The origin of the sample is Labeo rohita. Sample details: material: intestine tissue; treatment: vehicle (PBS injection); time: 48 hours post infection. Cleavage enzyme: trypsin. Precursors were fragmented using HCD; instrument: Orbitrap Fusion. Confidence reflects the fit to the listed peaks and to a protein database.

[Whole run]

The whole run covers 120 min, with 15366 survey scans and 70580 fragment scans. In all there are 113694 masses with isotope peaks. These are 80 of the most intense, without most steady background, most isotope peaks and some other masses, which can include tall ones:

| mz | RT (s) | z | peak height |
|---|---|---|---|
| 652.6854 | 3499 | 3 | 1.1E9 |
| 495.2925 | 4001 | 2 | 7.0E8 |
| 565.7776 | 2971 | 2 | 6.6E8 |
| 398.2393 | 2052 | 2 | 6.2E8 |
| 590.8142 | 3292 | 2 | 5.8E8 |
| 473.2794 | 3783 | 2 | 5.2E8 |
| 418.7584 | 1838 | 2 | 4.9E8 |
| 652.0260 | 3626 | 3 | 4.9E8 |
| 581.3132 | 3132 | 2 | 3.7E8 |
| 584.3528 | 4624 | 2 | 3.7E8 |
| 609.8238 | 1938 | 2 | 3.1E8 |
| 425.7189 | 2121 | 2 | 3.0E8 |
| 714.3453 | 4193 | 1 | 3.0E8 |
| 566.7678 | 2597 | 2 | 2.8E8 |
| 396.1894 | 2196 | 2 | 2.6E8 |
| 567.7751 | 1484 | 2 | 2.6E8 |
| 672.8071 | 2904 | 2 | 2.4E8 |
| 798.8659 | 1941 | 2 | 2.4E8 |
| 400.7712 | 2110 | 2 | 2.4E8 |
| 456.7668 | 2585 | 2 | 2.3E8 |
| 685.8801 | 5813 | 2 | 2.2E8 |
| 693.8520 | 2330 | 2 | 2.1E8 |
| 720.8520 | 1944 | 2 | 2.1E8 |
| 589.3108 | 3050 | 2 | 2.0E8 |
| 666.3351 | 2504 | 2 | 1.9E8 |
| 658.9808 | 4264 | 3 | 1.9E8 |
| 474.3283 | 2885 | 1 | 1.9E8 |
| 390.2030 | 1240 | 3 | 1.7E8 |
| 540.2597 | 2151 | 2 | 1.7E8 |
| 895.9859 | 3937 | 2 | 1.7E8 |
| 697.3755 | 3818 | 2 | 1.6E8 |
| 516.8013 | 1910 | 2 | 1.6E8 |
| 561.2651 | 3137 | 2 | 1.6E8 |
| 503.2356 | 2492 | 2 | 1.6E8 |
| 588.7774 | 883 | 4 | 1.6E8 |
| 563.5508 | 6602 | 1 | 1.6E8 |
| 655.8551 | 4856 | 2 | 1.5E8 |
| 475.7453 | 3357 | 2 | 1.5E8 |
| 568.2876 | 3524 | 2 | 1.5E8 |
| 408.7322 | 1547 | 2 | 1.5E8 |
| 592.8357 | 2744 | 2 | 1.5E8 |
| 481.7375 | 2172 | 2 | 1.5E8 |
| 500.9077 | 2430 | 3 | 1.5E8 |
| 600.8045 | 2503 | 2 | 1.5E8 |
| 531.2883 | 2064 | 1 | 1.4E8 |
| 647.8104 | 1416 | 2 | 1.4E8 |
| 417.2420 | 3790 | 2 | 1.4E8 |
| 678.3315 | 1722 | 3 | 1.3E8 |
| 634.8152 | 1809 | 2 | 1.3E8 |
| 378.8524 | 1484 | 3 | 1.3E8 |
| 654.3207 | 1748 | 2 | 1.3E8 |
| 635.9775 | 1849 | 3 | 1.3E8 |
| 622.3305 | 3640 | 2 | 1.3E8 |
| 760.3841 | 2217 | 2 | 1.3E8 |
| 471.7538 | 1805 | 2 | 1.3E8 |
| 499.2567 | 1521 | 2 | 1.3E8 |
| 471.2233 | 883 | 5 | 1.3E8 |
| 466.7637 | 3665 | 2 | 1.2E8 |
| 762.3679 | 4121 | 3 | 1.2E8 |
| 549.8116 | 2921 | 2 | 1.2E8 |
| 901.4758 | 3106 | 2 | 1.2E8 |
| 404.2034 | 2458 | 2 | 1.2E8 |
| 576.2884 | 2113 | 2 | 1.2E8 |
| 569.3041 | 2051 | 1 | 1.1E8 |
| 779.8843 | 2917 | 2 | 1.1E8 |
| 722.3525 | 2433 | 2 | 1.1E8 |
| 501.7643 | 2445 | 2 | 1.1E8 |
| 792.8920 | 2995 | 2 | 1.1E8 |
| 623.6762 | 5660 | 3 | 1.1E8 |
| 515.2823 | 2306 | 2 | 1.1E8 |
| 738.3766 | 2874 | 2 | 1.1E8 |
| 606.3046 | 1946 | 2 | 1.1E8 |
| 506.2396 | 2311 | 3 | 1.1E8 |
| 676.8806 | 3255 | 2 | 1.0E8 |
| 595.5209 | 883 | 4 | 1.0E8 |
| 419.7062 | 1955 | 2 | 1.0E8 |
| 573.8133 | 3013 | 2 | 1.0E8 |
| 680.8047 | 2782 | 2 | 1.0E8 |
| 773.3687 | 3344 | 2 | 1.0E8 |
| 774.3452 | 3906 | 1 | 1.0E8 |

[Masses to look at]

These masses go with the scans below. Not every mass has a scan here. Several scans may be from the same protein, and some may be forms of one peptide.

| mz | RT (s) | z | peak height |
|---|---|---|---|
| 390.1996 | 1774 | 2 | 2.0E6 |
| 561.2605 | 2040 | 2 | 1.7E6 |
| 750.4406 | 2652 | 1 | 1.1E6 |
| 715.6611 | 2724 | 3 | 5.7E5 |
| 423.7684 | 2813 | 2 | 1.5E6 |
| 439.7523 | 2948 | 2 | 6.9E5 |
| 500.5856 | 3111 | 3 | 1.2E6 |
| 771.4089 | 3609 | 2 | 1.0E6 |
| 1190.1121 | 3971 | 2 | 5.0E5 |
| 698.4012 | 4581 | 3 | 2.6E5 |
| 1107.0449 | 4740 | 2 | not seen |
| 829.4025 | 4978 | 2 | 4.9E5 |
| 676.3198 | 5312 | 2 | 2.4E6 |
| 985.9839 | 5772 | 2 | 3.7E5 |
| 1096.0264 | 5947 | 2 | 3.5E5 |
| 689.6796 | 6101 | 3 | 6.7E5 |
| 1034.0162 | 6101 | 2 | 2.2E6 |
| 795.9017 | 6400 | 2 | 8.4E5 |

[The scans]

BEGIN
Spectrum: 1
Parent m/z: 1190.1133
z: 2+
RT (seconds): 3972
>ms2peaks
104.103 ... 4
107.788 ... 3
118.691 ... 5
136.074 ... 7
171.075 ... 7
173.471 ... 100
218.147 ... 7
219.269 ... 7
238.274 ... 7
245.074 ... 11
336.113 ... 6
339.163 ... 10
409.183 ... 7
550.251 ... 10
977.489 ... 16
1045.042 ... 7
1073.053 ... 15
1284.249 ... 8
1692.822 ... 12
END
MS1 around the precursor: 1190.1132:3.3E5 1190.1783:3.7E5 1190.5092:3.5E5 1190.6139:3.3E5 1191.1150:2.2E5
Likeliest peptide: unknown

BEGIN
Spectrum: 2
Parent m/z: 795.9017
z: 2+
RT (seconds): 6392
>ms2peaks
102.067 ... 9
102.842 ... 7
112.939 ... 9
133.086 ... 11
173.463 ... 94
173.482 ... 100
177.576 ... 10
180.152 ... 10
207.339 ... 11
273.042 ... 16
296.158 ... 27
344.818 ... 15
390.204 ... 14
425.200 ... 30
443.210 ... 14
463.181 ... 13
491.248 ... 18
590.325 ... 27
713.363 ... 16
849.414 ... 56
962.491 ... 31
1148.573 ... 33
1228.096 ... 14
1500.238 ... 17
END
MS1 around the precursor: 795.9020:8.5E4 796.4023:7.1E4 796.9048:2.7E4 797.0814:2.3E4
Likeliest peptide: [Acetyl]-ALSEWIC[Carbamidomethyl]VVTGASR
Certainty: fairly high
Competing matches: none in contention
Protein: Dehydrogenase reductase SDR family member 1 (ROHU_013461, A0A498L4Y6)
Peak identities:
849.41 y8
1148.57 y10
962.49 y9
425.20 b4-H2O
590.33 y6
296.16 b3-H2O
491.25 y5
443.21 b4
390.20 y4

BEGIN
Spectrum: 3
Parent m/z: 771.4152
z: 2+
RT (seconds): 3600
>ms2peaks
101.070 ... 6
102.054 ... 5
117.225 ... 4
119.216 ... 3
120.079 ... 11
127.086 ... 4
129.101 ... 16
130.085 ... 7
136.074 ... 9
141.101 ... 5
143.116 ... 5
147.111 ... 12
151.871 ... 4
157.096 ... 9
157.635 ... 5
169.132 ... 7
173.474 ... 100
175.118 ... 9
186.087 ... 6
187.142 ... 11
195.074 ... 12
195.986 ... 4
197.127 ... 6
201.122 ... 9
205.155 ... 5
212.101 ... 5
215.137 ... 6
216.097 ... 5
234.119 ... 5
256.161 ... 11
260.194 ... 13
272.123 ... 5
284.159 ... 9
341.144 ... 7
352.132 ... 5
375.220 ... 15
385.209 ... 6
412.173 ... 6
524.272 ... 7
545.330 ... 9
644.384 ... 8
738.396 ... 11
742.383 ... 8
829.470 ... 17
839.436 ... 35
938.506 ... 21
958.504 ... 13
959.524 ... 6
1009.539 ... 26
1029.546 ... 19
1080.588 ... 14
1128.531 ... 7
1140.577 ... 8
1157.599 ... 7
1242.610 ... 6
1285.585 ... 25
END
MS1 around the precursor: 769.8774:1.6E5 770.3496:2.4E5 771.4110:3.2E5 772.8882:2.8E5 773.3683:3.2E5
Likeliest peptide: VGVEQAEGQGVIDLK
Certainty: high
Competing matches: none in contention
Protein: Fumarylacetoacetate hydrolase domain-containing protein 2 (H4Q32_007058, A0ABQ8MF24)
Peak identities:
1029.55 y10
829.47 y8
129.10 a2
375.22 y3
958.50 y9
260.19 y2
147.11 y1
256.16 b3
157.10 b2
1140.58 y11-NH3
130.09 y1-NH3
1157.60 y11
385.21 b4
101.07 immonium Q
102.05 immonium E

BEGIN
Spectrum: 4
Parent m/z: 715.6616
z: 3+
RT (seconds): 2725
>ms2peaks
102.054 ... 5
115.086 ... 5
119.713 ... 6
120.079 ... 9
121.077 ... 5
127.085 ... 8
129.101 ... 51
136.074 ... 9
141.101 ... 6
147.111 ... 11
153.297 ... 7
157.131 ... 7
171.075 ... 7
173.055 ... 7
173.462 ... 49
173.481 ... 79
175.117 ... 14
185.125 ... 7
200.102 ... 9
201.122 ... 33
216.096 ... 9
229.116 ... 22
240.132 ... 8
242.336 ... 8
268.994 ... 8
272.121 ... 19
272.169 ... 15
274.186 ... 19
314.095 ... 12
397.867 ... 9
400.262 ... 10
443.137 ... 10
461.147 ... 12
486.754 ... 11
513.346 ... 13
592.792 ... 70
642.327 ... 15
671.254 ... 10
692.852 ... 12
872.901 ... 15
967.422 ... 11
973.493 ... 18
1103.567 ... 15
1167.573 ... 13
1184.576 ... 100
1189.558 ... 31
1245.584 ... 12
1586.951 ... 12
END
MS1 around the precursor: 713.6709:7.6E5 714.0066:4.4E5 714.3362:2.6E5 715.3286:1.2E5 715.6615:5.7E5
Likeliest peptide: GDVEEDDTVPDSEQDIKPR with an M+1 precursor
Certainty: high
Competing matches: none in contention
Protein: Transportin-2 (H4Q32_004757, A0ABQ8MZ58)
Peak identities:
1184.58 y10
592.79 y10++
272.12 b3
642.33 y11++
272.17 y2
175.12 y1
513.35 y4
461.15 EDDT internal
692.85 y12++
486.75 y8++
400.26 y3
173.06 b2
102.05 immonium E

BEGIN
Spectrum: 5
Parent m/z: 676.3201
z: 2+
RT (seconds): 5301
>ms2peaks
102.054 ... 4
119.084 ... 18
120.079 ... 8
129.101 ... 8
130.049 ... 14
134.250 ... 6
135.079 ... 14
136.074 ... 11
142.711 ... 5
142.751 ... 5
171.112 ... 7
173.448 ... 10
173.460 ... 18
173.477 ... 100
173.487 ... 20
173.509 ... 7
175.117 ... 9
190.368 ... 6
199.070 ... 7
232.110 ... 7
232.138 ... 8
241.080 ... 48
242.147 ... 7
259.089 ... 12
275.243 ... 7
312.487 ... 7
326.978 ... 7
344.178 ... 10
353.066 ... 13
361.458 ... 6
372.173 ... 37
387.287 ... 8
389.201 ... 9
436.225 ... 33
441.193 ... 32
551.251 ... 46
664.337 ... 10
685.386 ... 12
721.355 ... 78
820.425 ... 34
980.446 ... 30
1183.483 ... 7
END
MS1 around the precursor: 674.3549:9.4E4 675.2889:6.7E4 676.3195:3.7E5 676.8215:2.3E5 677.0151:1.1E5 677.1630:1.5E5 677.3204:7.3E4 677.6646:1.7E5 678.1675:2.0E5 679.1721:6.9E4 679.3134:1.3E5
Likeliest peptide: unidentified

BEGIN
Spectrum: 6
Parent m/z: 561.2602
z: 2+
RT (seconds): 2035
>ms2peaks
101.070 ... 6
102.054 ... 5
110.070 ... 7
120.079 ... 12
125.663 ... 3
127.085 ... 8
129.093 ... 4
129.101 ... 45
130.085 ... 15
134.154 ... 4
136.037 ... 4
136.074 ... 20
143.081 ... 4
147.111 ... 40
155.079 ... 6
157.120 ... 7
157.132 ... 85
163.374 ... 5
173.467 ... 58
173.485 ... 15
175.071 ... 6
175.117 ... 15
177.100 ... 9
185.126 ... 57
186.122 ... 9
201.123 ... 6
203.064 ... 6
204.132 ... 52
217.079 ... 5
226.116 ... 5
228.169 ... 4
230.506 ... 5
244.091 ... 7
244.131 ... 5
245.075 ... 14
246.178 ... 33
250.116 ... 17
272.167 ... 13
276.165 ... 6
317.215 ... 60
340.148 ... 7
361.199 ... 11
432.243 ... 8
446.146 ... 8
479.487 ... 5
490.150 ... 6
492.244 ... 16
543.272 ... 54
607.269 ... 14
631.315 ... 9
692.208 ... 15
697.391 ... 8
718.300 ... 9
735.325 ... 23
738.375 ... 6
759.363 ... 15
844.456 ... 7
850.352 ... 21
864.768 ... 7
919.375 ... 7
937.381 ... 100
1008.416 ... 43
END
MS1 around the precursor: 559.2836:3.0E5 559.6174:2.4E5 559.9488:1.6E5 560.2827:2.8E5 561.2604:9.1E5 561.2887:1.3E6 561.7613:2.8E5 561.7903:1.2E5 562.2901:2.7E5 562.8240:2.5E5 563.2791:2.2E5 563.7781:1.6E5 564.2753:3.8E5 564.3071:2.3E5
Likeliest peptide: LASDQDMDVK
Certainty: high
Competing matches: none in contention
Protein: Serine threonine-phosphatase 2A 65 kDa regulatory subunit A beta isoform (ROHU_015798, A0A498NMU7)
Peak identities:
937.38 y8
157.13 a2
185.13 b2
129.10 y1-H2O
1008.42 y9
147.11 y1
246.18 y2
735.33 y6
850.35 y7
492.24 y4
130.09 y1-NH3
607.27 y5
361.20 y3
718.30 y6-NH3
446.15 SDQD internal
919.38 y8-H2O
244.09 DQ internal
175.07 SD-CO internal
203.06 SD internal
101.07 immonium Q
228.17 y2-H2O

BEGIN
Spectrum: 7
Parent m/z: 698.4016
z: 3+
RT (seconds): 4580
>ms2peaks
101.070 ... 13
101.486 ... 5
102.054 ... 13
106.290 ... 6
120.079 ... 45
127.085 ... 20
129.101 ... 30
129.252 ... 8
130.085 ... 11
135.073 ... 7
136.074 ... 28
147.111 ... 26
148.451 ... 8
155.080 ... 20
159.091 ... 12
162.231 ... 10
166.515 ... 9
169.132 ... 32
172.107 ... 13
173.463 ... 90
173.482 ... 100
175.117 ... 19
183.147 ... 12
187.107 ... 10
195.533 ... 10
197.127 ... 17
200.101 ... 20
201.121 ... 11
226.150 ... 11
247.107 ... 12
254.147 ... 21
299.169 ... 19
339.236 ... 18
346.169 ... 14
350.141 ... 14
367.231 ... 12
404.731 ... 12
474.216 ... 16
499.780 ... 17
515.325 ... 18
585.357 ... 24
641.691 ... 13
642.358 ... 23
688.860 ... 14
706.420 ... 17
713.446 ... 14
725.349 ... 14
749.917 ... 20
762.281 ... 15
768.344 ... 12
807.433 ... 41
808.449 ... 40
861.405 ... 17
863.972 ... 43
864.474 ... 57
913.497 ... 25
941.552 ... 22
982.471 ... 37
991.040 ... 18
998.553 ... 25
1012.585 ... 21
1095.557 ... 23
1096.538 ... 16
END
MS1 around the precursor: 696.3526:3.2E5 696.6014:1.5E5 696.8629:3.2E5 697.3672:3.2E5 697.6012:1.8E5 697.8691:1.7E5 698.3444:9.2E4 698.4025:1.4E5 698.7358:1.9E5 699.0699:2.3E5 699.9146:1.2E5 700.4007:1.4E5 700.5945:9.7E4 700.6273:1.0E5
Likeliest peptide: IGPVLDSSALQAEVKPVLEK
Certainty: fairly high
Competing matches: none in contention
Protein: a variant or close relative of Serine threonine-phosphatase 2A 65 kDa regulatory subunit A beta isoform (ROHU_015798, A0A498NMU7)
Peak identities:
864.47 y16++ isotope
863.97 y16++
807.43 y15++
129.10 y1-H2O
147.11 y1
913.50 y17++
585.36 y5
941.55 y8
1012.59 y9
749.92 y14++
339.24 a4
713.45 y6
102.05 immonium E
101.07 immonium Q
641.69 y18+++
367.23 b4
130.09 y1-NH3

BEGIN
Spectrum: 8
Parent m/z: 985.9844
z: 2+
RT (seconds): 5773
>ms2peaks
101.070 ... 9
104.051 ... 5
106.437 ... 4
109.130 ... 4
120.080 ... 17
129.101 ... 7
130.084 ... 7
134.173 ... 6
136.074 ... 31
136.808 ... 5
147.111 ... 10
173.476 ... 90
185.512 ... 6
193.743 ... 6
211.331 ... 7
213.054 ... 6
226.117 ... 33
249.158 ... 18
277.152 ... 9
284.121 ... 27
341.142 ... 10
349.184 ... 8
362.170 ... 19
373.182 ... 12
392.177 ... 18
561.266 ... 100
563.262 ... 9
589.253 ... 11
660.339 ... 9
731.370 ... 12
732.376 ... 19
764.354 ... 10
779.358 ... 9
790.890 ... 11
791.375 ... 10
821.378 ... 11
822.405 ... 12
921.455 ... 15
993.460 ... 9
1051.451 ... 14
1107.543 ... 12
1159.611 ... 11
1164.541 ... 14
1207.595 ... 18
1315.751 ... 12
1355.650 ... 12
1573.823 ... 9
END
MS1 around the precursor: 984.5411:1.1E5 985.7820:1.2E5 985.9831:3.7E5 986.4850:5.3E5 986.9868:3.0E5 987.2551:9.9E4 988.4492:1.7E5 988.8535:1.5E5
Likeliest peptide: YLDPQFTDFIAVPDAMK
Certainty: high
Competing matches: none in contention
Protein: Dual specificity kinase TTK isoform X1 (ROHU_034899, A0A498L5M6)
Peak identities:
561.27 y5
136.07 immonium Y
284.12 PDA internal
1207.60 y11
249.16 a2
392.18 b3
120.08 immonium F
731.37 y7
373.18 PQF internal
589.25 PQFTD internal
341.14 DPQ internal
147.11 y1
764.35 b6
277.15 b2
101.07 immonium Q
660.34 y6
349.18 y3
129.10 y1-H2O
130.08 y1-NH3
104.05 immonium M

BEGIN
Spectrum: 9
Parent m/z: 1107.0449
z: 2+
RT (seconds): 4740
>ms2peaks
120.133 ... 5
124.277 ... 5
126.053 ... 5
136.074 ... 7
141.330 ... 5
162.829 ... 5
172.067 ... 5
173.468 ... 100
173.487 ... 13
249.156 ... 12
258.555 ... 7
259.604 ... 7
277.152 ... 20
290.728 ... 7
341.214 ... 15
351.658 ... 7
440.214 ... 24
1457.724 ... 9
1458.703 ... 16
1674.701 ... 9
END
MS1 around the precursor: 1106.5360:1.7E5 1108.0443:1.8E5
Likeliest peptide: IYYVTDPAGTFC[Carbamidomethyl]NAALNPPK with an M+1 precursor
Certainty: low
Competing matches: none in contention
Protein: Putative tapasin (Tpsn) (ROHU_008823, A0A498M2R2), if the peptide is right
Peak identities:
440.21 b3
277.15 b2
341.21 y3
249.16 a2
1457.72 y14
136.07 immonium Y

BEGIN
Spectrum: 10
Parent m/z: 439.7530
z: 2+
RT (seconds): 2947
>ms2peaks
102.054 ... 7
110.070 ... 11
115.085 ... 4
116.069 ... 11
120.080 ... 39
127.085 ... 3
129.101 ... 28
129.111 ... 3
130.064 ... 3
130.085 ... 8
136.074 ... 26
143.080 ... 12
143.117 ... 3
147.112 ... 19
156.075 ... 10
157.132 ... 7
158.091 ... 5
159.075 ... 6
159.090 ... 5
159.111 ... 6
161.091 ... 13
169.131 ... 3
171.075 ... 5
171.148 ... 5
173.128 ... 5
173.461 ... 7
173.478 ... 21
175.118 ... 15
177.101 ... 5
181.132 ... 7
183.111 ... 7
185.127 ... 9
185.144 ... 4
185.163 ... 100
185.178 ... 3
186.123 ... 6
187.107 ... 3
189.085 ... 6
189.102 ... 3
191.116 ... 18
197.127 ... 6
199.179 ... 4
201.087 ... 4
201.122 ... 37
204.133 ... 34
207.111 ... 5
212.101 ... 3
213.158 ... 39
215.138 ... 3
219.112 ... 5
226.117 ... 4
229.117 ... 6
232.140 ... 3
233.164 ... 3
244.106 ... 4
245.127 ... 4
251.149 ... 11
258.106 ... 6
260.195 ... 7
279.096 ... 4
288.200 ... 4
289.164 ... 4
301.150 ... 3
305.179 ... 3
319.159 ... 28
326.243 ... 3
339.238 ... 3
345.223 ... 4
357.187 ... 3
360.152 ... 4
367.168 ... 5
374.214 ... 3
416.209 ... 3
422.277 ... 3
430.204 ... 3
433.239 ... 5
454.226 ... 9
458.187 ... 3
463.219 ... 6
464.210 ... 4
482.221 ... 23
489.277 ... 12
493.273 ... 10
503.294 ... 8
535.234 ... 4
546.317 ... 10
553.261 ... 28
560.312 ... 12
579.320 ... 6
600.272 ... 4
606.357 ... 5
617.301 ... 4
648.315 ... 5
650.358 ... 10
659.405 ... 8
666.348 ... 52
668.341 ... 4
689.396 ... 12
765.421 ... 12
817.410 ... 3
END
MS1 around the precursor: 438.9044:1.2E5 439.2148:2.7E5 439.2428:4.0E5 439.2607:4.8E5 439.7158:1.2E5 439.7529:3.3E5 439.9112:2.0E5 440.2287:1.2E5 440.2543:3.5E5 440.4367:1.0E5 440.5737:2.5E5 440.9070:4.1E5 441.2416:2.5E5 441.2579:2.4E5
Likeliest peptide: LVLAYDGK
Certainty: high
Competing matches: none in contention
Protein: Putative tapasin (Tpsn) (ROHU_008823, A0A498M2R2)
Peak identities:
185.16 a2
666.35 y6
213.16 b2
204.13 y2
553.26 y5
129.10 y1-H2O
319.16 y3
136.07 immonium Y
482.22 y4
147.11 y1
765.42 y7
130.09 y1-NH3
186.12 y2-H2O
463.22 LAYD internal
464.21 y4-H2O
301.15 y3-H2O
187.11 y2-NH3
326.24 b3

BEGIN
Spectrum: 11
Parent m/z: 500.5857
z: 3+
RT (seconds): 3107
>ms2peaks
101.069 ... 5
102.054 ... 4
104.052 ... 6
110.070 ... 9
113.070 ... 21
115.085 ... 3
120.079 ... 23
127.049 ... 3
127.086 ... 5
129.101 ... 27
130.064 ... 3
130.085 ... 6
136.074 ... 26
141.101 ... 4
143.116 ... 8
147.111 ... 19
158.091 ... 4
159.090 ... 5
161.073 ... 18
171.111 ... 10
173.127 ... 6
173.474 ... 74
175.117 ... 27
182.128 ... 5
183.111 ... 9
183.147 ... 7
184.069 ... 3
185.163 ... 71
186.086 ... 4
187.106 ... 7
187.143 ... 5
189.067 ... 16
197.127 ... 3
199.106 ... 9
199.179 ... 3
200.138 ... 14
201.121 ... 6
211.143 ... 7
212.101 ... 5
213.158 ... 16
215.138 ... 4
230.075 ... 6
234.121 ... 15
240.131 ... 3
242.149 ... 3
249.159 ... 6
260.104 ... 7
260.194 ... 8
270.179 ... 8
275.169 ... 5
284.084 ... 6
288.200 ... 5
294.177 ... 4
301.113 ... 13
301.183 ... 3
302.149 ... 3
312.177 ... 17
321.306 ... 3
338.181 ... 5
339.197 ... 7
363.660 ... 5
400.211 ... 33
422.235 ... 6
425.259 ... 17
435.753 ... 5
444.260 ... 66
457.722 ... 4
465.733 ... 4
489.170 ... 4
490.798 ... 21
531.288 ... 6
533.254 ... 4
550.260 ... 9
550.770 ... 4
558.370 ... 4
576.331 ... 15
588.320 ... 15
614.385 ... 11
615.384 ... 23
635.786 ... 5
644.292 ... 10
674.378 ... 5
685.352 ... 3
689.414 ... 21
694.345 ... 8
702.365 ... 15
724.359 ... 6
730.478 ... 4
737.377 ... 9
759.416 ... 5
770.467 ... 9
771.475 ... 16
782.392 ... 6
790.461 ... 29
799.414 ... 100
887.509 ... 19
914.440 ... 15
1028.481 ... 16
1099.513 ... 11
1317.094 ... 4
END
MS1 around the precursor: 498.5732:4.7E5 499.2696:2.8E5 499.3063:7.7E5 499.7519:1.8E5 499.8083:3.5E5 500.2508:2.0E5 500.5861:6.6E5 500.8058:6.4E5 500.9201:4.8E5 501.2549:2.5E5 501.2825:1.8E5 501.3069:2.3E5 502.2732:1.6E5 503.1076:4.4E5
Likeliest peptide: VLGMANDPNYLHR
Certainty: high
Competing matches: none in contention
Protein: Serine threonine-phosphatase 2A 65 kDa regulatory subunit A beta isoform (ROHU_015798, A0A498NMU7)
Peak identities:
799.41 y6
185.16 a2
400.21 y6++
175.12 y1
136.07 immonium Y
425.26 y3
312.18 y2
1028.48 y8
213.16 b2
702.37 y5
588.32 y4
914.44 y7
301.11 AND internal
1099.51 y9
644.29 y11++
110.07 immonium H
550.26 y9++
270.18 b3
260.10 GMA internal
104.05 immonium M
782.39 y6-NH3
635.79 y11-NH3++
158.09 y1-NH3
457.72 y7++
302.15 LGM internal
Apparently also in the isolation window: IPTISTQLK, charge 2, m/z 500.81; its peaks: y1 147.11, b2 211.14, y2 260.19, y5 576.33, y6 689.41, y7 790.46, y8 887.51

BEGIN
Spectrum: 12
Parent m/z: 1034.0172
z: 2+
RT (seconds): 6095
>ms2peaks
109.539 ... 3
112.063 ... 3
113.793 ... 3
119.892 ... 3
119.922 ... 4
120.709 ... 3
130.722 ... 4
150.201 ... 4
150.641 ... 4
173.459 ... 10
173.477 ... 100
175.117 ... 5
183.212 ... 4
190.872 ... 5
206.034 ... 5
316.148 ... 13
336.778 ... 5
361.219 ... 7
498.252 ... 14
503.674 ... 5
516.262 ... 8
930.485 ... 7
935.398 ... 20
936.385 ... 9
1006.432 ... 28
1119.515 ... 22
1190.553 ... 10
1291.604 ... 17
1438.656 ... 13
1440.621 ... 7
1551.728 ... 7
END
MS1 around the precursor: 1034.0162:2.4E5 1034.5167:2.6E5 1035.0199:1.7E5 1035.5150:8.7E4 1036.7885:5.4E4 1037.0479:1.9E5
Likeliest peptide: SDIISLFTALASDEQDSVR
Certainty: high
Competing matches: none in contention
Protein: Serine threonine-phosphatase 2A 65 kDa regulatory subunit A beta isoform (ROHU_015798, A0A498NMU7)
Peak identities:
1006.43 y9
1119.52 y10
935.40 y8
1291.60 y12
498.25 b5-H2O
316.15 b3
1438.66 y13
1190.55 y11
516.26 b5
930.49 b9-H2O
361.22 y3
175.12 y1

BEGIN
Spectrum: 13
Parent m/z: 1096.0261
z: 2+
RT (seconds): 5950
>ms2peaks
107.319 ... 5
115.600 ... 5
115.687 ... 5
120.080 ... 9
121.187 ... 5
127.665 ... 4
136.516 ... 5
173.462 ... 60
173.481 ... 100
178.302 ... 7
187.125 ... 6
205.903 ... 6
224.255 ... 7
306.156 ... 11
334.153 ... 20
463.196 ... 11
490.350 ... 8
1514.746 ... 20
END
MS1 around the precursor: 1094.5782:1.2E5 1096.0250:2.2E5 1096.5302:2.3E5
Likeliest peptide: FWEVDPDIWDTINNTGLR
Certainty: low
Competing matches: none in contention
Protein: Dehydrogenase reductase SDR family member 1 (ROHU_013461, A0A498L4Y6), if the peptide is right
Peak identities:
334.15 b2
1514.75 y13
463.20 b3
306.16 a2
120.08 immonium F

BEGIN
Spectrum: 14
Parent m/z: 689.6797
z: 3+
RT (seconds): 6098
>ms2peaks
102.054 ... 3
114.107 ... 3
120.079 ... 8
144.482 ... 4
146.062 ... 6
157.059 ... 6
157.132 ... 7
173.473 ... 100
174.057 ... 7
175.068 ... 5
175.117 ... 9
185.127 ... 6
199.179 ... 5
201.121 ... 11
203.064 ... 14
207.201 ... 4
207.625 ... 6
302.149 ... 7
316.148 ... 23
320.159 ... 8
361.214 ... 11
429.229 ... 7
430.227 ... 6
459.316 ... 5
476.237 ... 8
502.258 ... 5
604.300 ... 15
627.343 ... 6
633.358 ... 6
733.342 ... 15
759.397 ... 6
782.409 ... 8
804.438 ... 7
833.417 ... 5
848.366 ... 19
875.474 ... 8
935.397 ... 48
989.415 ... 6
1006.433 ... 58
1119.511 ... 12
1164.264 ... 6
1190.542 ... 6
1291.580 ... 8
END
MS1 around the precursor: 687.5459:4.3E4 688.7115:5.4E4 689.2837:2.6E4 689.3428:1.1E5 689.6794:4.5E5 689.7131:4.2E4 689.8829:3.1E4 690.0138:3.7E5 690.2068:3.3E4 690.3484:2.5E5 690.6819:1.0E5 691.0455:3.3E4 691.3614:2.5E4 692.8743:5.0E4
The same neutral mass as scan 12, in a different charge state and at about the same time. Shared peaks include that scan's b3, y1, y3, y8, y9, y10, y11 and y12.
Likeliest peptide: SDIISLFTALASDEQDSVR
Certainty: high
Competing matches: none in contention
Protein: Serine threonine-phosphatase 2A 65 kDa regulatory subunit A beta isoform (ROHU_015798, A0A498NMU7)
Peak identities:
1006.43 y9
935.40 y8
316.15 b3
848.37 y7
604.30 y5
733.34 y6
203.06 b2
1119.51 y10
201.12 IS internal
361.21 y3
175.12 y1
120.08 immonium F
320.16 FTA internal
1291.58 y12
476.24 y4
302.15 FTA-H2O internal
157.13 AL-CO internal
429.23 b4
1190.54 y11
989.42 y9-NH3
185.13 AL internal
175.07 a2
102.05 immonium E

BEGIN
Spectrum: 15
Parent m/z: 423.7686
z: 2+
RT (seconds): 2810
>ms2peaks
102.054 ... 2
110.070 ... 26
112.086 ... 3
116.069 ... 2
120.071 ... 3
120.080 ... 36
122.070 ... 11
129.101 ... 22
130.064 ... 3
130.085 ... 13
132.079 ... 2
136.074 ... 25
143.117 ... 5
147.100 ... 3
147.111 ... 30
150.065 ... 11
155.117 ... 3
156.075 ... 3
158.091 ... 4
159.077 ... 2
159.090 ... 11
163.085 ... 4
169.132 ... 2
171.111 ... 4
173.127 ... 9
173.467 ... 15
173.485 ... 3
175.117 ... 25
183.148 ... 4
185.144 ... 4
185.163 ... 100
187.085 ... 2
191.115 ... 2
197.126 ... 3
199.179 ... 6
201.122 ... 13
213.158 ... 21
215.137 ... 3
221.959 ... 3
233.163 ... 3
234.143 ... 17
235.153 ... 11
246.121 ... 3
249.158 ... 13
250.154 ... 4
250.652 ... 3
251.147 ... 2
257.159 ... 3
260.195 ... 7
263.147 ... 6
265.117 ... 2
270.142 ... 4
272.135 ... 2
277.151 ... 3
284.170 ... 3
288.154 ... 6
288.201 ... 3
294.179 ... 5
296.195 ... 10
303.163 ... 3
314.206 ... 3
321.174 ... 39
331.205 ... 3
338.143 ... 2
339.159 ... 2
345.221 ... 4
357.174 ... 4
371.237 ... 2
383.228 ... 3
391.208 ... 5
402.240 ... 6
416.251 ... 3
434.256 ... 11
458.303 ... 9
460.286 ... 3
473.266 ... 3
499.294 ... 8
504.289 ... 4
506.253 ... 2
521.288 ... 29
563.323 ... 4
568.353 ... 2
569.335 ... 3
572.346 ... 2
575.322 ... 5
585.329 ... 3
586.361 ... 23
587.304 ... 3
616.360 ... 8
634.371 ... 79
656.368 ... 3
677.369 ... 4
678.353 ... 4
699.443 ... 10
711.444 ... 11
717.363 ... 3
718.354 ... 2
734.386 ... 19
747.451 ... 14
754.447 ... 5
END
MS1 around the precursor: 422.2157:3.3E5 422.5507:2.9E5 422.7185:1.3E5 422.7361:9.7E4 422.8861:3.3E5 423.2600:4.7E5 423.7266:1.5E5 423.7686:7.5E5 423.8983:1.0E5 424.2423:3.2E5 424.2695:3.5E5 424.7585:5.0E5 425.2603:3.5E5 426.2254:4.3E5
Likeliest peptide: VILSISSK
Certainty: high
Competing matches: none in contention
Protein: Putative tapasin (Tpsn) (ROHU_008823, A0A498M2R2)
Peak identities:
185.16 a2
634.37 y6
321.17 y3
147.11 y1
521.29 y5
129.10 y1-H2O
213.16 b2
234.14 y2
747.45 y7
130.09 y1-NH3
434.26 y4
296.20 ILS-H2O internal
616.36 y6-H2O
288.15 SIS internal
270.14 SIS-H2O internal
416.25 y4-H2O
314.21 ILS internal
303.16 y3-H2O

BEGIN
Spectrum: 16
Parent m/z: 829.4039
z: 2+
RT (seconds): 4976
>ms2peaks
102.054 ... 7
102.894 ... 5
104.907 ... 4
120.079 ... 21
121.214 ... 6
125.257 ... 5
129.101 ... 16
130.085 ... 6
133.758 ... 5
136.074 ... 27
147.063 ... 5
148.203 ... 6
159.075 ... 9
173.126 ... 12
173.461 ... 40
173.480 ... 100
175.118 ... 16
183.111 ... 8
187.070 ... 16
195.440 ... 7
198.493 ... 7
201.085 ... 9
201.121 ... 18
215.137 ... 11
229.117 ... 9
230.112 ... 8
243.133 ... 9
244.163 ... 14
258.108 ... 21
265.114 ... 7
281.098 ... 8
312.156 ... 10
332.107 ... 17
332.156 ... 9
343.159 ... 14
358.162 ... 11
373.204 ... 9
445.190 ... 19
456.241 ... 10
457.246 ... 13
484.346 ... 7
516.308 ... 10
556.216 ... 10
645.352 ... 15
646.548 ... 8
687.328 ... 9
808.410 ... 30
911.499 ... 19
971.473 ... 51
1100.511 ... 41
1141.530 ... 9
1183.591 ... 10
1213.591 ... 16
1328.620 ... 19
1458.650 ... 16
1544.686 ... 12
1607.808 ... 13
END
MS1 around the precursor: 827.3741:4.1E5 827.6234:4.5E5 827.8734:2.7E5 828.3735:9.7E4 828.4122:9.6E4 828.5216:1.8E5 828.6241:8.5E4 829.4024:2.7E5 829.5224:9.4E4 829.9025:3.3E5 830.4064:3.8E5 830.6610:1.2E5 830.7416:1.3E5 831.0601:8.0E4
Likeliest peptide: LSEDLEYYELLDR
Certainty: high
Competing matches: none in contention
Protein: Oxysterol-binding protein (H4Q32_004795, A0ABQ8MZ79)
Peak identities:
971.47 y7
1100.51 y8
808.41 y6
136.07 immonium Y
1328.62 y10
445.19 b4
201.12 b2
332.11 SED internal
175.12 y1
1213.59 y9
645.35 y5
1544.69 y12
173.13 a2
312.16 b3-H2O
516.31 y4
183.11 b2-H2O
102.05 immonium E

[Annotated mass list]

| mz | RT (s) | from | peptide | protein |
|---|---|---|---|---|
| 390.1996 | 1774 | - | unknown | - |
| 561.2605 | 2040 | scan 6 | LASDQDMDVK | Serine threonine-phosphatase 2A 65 kDa regulatory subunit A beta isoform (A0A498NMU7) |
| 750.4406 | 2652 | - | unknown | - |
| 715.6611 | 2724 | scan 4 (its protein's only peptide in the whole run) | GDVEEDDTVPDSEQDIKPR with an M+1 precursor | Transportin-2 (A0ABQ8MZ58) (rests on one peptide) |
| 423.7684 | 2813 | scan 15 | VILSISSK | Putative tapasin (Tpsn) (A0A498M2R2) |
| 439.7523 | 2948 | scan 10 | LVLAYDGK | Putative tapasin (Tpsn) (A0A498M2R2) |
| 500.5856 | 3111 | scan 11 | VLGMANDPNYLHR | Serine threonine-phosphatase 2A 65 kDa regulatory subunit A beta isoform (A0A498NMU7) |
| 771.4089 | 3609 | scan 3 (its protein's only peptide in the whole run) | VGVEQAEGQGVIDLK | Fumarylacetoacetate hydrolase domain-containing protein 2 (A0ABQ8MF24) (rests on one peptide) |
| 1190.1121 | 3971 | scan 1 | unknown | - |
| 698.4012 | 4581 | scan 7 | IGPVLDSSALQAEVKPVLEK | a variant or close relative of Serine threonine-phosphatase 2A 65 kDa regulatory subunit A beta isoform (A0A498NMU7) |
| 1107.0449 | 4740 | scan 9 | IYYVTDPAGTFC[Carbamidomethyl]NAALNPPK with an M+1 precursor (uncertain) | Putative tapasin (Tpsn) (A0A498M2R2), if the peptide is right |
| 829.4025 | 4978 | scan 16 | LSEDLEYYELLDR | Oxysterol-binding protein (A0ABQ8MZ79) |
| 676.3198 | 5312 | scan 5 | unknown | - |
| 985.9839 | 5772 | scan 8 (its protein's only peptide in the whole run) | YLDPQFTDFIAVPDAMK | Dual specificity kinase TTK isoform X1 (A0A498L5M6) (rests on one peptide) |
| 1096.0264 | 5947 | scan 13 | FWEVDPDIWDTINNTGLR (uncertain) | Dehydrogenase reductase SDR family member 1 (A0A498L4Y6), if the peptide is right |
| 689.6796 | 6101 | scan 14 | SDIISLFTALASDEQDSVR | Serine threonine-phosphatase 2A 65 kDa regulatory subunit A beta isoform (A0A498NMU7) |
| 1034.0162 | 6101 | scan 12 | SDIISLFTALASDEQDSVR | Serine threonine-phosphatase 2A 65 kDa regulatory subunit A beta isoform (A0A498NMU7) |
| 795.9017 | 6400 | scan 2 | [Acetyl]-ALSEWIC[Carbamidomethyl]VVTGASR | Dehydrogenase reductase SDR family member 1 (A0A498L4Y6) |

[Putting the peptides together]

- Scans 6, 7, 11, 12 and 14: 4 peptides of Serine threonine-phosphatase 2A 65 kDa regulatory subunit A beta isoform (ROHU_015798, A0A498NMU7) or of its close relatives.
- Scans 10 and 15: 2 peptides of Putative tapasin (Tpsn) (ROHU_008823, A0A498M2R2). These scans cover residues 511-518 and 563-570 of its 785 residues. Scan 9 may belong here too.